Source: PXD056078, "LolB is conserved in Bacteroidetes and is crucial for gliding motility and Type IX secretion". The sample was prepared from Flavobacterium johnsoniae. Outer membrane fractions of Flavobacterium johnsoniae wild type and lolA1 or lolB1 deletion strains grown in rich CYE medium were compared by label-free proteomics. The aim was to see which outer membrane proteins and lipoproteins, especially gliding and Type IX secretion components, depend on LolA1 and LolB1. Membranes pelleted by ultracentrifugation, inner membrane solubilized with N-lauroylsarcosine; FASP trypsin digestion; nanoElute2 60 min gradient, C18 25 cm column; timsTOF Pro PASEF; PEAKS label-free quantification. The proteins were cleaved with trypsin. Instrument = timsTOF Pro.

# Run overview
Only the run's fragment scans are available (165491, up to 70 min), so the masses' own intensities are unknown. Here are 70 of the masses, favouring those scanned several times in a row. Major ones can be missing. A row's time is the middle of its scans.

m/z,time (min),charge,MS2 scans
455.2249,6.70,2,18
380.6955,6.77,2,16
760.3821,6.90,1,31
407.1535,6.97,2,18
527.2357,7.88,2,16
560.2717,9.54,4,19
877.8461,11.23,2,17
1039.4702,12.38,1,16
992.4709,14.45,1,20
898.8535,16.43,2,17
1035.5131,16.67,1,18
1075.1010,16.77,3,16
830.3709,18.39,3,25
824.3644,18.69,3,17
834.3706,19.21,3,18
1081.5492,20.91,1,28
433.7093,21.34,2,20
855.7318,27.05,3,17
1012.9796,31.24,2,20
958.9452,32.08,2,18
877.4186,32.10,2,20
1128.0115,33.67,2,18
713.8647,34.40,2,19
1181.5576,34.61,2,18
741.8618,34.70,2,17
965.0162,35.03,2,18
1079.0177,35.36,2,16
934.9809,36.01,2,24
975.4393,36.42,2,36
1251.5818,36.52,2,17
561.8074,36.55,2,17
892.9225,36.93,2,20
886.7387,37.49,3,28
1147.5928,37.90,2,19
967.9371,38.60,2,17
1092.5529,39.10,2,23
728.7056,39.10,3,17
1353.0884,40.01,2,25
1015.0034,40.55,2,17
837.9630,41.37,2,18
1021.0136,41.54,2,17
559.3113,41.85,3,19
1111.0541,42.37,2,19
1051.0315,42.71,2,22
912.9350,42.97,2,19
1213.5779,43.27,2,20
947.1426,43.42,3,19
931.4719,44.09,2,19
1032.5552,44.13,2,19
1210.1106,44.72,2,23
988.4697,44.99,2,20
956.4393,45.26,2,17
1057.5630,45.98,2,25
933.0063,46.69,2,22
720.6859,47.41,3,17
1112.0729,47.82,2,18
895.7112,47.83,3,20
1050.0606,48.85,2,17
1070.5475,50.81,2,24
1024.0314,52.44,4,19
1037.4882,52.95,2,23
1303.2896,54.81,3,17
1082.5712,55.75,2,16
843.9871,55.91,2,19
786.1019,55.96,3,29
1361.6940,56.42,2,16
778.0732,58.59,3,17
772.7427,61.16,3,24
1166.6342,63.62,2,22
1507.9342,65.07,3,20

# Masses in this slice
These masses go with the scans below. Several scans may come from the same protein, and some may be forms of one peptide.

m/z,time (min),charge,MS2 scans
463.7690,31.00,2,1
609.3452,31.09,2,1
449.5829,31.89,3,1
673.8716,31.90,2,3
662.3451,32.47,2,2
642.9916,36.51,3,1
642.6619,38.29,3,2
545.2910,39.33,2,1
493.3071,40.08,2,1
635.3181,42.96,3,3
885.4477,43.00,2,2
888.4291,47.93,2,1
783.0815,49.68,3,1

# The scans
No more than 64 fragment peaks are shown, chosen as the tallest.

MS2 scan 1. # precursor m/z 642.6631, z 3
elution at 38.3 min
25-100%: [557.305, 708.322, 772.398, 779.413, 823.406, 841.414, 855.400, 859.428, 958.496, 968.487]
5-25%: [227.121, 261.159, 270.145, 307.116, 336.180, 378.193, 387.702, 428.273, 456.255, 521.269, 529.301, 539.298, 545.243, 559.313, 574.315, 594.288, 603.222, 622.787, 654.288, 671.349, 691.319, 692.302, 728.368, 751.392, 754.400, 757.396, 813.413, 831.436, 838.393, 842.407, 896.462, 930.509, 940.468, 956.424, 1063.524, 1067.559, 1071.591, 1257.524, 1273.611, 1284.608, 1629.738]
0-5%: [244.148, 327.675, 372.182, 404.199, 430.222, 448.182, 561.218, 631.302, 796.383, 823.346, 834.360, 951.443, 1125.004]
ID: RGELTNTSVIFNGFENK (99%)
Protein: non-specific protein-tyrosine kinase (wzc, A5FN22)
Fragment annotation:
261.159  y2
336.180  b6^2
372.182  y3-18
378.193  b7-17^2
430.222  b8^2
448.182  int. NGFE
456.255  b4
539.298  b5-18
557.305  b5
594.288  y5
671.349  b6
708.322  y6
772.398  b7
831.436  a8
841.414  b8-18
842.407  b8-17
855.400  y7
859.428  b8
930.509  a9
951.443  y8-17
958.496  b9
968.487  y8
1067.559  y9
1071.591  b10

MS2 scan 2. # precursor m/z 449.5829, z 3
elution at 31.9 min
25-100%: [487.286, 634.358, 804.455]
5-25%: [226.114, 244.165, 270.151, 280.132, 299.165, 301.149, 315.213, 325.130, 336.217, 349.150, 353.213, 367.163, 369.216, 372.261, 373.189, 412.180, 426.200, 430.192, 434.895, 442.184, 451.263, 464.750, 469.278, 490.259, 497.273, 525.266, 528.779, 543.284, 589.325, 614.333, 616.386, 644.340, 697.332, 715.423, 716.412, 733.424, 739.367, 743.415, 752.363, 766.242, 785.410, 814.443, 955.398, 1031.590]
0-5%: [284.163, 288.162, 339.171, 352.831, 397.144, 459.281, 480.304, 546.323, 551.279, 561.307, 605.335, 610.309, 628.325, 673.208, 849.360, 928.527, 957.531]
ID: ESVNLAVFDKPK (99%)
Protein: non-specific protein-tyrosine kinase (wzc, A5FN22)
Fragment annotation:
244.165  y2
301.149  int. SVN
372.261  y3
412.180  b4-18
430.192  b4
459.281  y8^2
469.278  y4-18
487.286  y4
525.266  b5-18
543.284  b5
634.358  y5
715.423  y6-18
716.412  y6-17
733.424  y6
804.455  y7
1031.590  y9

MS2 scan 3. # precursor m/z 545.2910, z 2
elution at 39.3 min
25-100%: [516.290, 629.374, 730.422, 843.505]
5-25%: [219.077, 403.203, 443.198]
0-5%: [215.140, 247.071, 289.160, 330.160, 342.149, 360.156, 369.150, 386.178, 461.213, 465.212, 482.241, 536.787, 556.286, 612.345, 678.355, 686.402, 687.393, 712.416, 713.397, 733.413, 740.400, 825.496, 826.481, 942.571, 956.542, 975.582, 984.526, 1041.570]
ID: DMITLLNNR (99%)
Protein: non-specific protein-tyrosine kinase (wzc, A5FN22)
Fragment annotation:
215.140  int. IT
219.077  a2
247.071  b2
289.160  y2
342.149  b3-18
360.156  b3
386.178  y3-17
403.203  y3
443.198  b4-18
461.213  b4
516.290  y4
536.787  prec-17^2
556.286  b5-18
612.345  y5-17
629.374  y5
712.416  y6-18
713.397  y6-17
730.422  y6
825.496  y7-18
826.481  y7-17
843.505  y7
956.542  y8-18

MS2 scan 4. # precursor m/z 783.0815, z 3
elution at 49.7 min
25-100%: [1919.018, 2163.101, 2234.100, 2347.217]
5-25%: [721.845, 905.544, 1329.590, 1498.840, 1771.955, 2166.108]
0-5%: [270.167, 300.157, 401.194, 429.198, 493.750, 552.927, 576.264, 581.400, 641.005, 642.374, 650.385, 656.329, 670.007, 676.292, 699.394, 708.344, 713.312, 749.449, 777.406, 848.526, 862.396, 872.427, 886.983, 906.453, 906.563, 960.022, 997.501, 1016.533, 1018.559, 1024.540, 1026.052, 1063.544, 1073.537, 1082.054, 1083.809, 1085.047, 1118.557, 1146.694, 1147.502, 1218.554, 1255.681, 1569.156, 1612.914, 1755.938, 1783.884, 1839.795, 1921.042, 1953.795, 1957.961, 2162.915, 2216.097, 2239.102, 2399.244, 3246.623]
ID: LADEFC(cam)LTNHQLGVVNYLIK (99%)
Protein: non-specific protein-tyrosine kinase (wzc, A5FN22)
Fragment annotation:
300.157  b3
429.198  b4
576.264  b5
642.374  y11^2
650.385  y5
699.394  y12^2
721.845  b12^2
749.449  y6
777.406  prec-17^3
848.526  y7
905.544  y8
906.453  b16^2
960.022  y16^2
1024.540  y17^2
1073.537  y18-17^2
1082.054  y18^2
1146.694  y10
1329.590  b11
1498.840  y13
1771.955  y15
1919.018  y16
2163.101  y18
2216.097  y19-18
2234.100  y19
2347.217  prec

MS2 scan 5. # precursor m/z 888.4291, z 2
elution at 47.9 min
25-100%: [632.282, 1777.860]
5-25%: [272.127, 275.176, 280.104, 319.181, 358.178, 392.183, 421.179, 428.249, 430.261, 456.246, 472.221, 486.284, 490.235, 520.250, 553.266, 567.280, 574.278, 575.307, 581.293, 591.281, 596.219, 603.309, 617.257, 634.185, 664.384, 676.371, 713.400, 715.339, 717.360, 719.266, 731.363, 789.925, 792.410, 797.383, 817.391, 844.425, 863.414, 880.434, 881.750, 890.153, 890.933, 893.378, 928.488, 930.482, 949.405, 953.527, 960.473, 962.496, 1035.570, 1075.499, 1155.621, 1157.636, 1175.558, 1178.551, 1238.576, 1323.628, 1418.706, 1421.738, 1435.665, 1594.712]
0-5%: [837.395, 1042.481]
ID: YDLNDNIYTEFLQK (90%)
Protein: non-specific protein-tyrosine kinase (wzc, A5FN22)
Fragment annotation:
275.176  y2
392.183  b3
928.488  y7
1155.621  y9

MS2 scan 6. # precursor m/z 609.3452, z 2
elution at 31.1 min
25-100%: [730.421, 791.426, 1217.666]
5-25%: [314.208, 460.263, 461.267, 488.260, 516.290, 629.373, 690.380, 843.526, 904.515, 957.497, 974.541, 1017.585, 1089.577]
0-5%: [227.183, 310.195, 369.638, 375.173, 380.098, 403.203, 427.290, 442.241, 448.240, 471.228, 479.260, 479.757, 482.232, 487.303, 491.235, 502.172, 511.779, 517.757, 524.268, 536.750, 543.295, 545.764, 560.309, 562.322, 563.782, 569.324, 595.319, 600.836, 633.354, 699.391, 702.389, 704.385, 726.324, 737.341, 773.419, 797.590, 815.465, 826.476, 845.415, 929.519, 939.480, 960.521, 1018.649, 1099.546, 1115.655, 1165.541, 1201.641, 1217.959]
Compared with scan 3, the neutral mass is about 128.11 Da heavier. Shared peaks include scan 3's y3, y4, y5 and y6. Shifted by that mass: scan 3's b2 to 375.173 (b3 here), b3 to 488.260 (b4 here).
ID: KDMITLLNNR (90%)
Protein: non-specific protein-tyrosine kinase (wzc, A5FN22)
Fragment annotation:
375.173  b3
403.203  y3
460.263  a4
471.228  b4-17
479.260  y8-17^2
488.260  b4
516.290  y4
629.373  y5
702.389  b6
730.421  y6
815.465  b7
826.476  y7-17
929.519  b8
974.541  y8
1089.577  y9
1217.666  prec

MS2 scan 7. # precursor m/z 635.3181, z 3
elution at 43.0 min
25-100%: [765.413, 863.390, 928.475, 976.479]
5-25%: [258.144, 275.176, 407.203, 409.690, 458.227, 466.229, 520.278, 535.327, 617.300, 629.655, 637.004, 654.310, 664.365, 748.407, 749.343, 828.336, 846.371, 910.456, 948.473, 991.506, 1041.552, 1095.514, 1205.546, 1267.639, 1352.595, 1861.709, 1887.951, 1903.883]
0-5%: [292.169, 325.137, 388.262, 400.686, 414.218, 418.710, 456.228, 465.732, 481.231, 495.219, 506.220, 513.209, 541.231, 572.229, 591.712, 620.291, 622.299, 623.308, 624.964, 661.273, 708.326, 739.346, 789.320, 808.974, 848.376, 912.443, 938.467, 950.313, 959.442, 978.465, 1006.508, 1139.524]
Against scan 5, the neutral mass is about 128.09 Da heavier. The peaks in common include scan 5's y2 and y7. Moved by the same mass: scan 5's b3 to 520.278 (b4 here).
ID: KYDLNDNIYTEFLQK (99%)
Protein: non-specific protein-tyrosine kinase (wzc, A5FN22)
Fragment annotation:
258.144  y2-17
275.176  y2
292.169  b2
388.262  y3
456.228  y7-17^2
520.278  b4
535.327  y4
541.231  int. YTEF
617.300  b5-17
629.655  prec-17^3
664.365  y5
749.343  b6
765.413  y6
846.371  b7-17
863.390  b7
910.456  y7-18
928.475  y7
948.473  a8
959.442  b8-17
976.479  b8
1041.552  y8
1139.524  b9
1352.595  b11-17

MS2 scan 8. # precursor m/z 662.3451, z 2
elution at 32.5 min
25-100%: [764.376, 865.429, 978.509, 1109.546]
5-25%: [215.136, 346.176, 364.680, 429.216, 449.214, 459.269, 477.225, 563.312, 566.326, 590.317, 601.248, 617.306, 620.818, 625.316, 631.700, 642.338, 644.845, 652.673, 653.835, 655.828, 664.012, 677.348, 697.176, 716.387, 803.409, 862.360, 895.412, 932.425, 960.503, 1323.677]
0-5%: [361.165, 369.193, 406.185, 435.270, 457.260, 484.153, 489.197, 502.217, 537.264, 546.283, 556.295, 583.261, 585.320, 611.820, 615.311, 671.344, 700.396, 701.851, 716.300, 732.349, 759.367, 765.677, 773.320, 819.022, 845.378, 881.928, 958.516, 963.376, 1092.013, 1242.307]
ID: TLMITSSISGEGK (99%)
Protein: non-specific protein-tyrosine kinase (wzc, A5FN22)
Fragment annotation:
215.136  b2
346.176  b3
459.269  b4
477.225  y5
546.283  y11-18^2
590.317  y6
611.820  y12^2
653.835  prec-17^2
677.348  y7
764.376  y8
865.429  y9
960.503  y10-18
978.509  y10
1109.546  y11
1323.677  prec

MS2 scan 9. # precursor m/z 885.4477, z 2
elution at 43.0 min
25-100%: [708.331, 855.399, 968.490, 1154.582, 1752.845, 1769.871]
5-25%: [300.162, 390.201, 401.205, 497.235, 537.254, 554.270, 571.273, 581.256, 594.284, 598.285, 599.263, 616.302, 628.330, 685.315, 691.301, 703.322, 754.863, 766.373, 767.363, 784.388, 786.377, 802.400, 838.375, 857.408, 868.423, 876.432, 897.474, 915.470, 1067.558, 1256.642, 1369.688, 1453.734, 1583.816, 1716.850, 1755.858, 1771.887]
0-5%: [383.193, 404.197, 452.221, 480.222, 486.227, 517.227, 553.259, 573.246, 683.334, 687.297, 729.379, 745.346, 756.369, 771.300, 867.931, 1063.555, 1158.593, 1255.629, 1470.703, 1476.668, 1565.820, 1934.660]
Compared with scan 1, the neutral mass is about 156.09 Da lighter. Shared peaks include that scan's y5, y6, y7, y8 and y9. Moved by the same mass: that scan's b7 to 616.302 (b6 here), b9 to 802.400 (b8 here).
ID: GELTNTSVIFNGFENK (90%)
Protein: non-specific protein-tyrosine kinase (wzc, A5FN22)
Fragment annotation:
383.193  b4-18
390.201  y3
401.205  b4
497.235  b5-18
594.284  y5
598.285  b6-18
599.263  b6-17
616.302  b6
628.330  y11^2
685.315  b7-18
691.301  y6-17
703.322  b7
708.331  y6
784.388  b8-18
802.400  b8
838.375  y7-17
855.399  y7
876.432  prec-18^2
897.474  b9-18
915.470  b9
968.490  y8
1067.558  y9
1154.582  y10
1158.593  b11-18
1255.629  y11
1369.688  y12
1470.703  y13
1565.820  y14-18
1583.816  y14
1769.871  prec

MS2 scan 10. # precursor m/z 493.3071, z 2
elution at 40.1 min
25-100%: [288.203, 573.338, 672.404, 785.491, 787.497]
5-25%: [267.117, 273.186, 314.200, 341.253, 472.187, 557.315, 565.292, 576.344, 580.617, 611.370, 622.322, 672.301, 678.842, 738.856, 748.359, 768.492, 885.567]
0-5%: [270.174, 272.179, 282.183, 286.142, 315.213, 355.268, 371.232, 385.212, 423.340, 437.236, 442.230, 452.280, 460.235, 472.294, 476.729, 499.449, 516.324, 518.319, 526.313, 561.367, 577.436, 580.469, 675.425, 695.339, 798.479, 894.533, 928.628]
ID: TVIVGLDLR (99%)
Protein: non-specific protein-tyrosine kinase (wzc, A5FN22)
Fragment annotation:
286.142  int. GLD
288.203  y2
385.212  y3-18
452.280  b5-18
516.324  y4
573.338  y5
672.404  y6
785.491  y7

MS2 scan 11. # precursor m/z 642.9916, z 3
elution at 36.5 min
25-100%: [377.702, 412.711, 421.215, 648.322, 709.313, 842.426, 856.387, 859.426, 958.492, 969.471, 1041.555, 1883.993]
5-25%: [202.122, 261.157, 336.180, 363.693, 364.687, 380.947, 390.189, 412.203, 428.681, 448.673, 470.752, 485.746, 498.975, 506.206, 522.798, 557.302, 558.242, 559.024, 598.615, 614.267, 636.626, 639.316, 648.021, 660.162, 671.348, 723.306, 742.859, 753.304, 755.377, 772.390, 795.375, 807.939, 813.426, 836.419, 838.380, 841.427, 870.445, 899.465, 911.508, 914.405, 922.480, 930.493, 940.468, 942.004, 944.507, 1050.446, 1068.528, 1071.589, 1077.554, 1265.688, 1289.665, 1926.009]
Against scan 1, this peptide measures about 0.99 Da heavier. The peaks in common include that scan's b5, b6, b6^2, b7, b8, b9, b10 and y2. Moved by the same mass: that scan's y6 to 709.313, y7 to 856.387, y8 to 969.471, y9 to 1068.528.
ID: RGELTNTSVIFN(deam)GFENK (95%)
Protein: non-specific protein-tyrosine kinase (wzc, A5FN22)
Fragment annotation:
261.157  y2
336.180  b6^2
377.702  b7-18^2
421.215  b8-18^2
470.752  b9-18^2
557.302  b5
671.348  b6
709.313  y6
755.377  b7-17
772.390  b7
838.380  y7-18
841.427  b8-18
856.387  y7
859.426  b8
940.468  b9-18
958.492  b9
969.471  y8
1068.528  y9
1071.589  b10

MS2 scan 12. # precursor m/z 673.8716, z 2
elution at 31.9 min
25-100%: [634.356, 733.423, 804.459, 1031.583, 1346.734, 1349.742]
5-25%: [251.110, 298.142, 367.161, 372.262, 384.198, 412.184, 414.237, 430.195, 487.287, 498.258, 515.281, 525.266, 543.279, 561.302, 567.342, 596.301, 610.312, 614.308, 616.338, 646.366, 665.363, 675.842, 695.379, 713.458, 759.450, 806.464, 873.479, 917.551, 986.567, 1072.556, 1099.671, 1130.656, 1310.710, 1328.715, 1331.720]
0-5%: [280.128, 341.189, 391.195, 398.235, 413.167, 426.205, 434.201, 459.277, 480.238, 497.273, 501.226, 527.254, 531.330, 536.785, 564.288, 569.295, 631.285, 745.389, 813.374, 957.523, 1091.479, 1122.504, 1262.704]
The same neutral mass as scan 2, at another charge and at about the same time. The peaks in common include scan 2's b5, y3, y4, y5, y6, y7, y8^2 and y9.
ID: ESVNLAVFDKPK (99%)
Protein: non-specific protein-tyrosine kinase (wzc, A5FN22)
Fragment annotation:
298.142  b3-18
372.262  y3
391.195  int. FDK
412.184  b4-18
413.167  b4-17
414.237  int. SVNL
430.195  b4
459.277  y8^2
487.287  y4
515.281  a5
525.266  b5-18
543.279  b5
596.301  b6-18
614.308  b6
616.338  y5-18
634.356  y5
665.363  prec-17^2
695.379  b7-18
733.423  y6
804.459  y7
917.551  y8
1031.583  y9
1130.656  y10
1346.734  prec

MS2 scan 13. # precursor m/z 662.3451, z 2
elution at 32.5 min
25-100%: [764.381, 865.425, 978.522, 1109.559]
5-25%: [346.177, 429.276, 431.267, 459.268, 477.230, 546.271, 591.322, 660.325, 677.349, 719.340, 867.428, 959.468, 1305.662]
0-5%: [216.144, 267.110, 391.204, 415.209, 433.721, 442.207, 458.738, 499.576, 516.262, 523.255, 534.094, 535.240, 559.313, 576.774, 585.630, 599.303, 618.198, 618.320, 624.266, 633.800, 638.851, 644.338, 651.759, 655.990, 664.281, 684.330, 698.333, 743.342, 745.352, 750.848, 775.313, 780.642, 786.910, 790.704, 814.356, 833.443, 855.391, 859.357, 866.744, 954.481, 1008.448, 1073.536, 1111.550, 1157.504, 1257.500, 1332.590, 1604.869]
The same precursor as scan 8 and at about the same time. The peaks in common include scan 8's b3, b4, y5, y7, y8, y9, y10 and y11.
ID: TLMITSSISGEGK (99%)
Protein: non-specific protein-tyrosine kinase (wzc, A5FN22)
Fragment annotation:
346.177  b3
431.267  a4
459.268  b4
477.230  y5
546.271  y11-18^2
660.325  y7-17
677.349  y7
764.381  y8
865.425  y9
978.522  y10
1109.559  y11

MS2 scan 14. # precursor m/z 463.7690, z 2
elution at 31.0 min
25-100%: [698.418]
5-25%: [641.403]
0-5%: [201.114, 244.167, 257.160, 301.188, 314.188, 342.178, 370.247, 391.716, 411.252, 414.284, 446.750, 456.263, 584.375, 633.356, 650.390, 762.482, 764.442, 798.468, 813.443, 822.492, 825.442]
ID: DIGGGLIGPK (99%)
Protein: non-specific protein-tyrosine kinase (wzc, A5FN22)
Fragment annotation:
244.167  y2
301.188  y3
584.375  y6
641.403  y7
698.418  y8

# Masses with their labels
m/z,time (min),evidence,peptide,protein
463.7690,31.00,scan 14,DIGGGLIGPK,wzc
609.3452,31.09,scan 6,KDMITLLNNR,wzc
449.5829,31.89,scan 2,ESVNLAVFDKPK,wzc
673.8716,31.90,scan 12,ESVNLAVFDKPK,wzc
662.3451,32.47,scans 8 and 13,TLMITSSISGEGK,wzc
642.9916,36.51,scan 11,RGELTNTSVIFN(deam)GFENK,wzc
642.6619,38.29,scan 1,RGELTNTSVIFNGFENK,wzc
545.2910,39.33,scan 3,DMITLLNNR,wzc
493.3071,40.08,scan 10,TVIVGLDLR,wzc
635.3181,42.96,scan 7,KYDLNDNIYTEFLQK,wzc
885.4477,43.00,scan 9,GELTNTSVIFNGFENK,wzc
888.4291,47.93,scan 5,YDLNDNIYTEFLQK,wzc
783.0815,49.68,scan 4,LADEFC(cam)LTNHQLGVVNYLIK,wzc

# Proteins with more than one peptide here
- Scans 1, 2, 3, 4, 5, 6, 7, 8, 9, 10, 11, 12, 13 and 14: 11 peptides of non-specific protein-tyrosine kinase (wzc, A5FN22). These scans cover residues 464-478, 501-510, 563-574, 602-614, 632-640, 644-663, 748-757 and 760-776 of its 815 residues.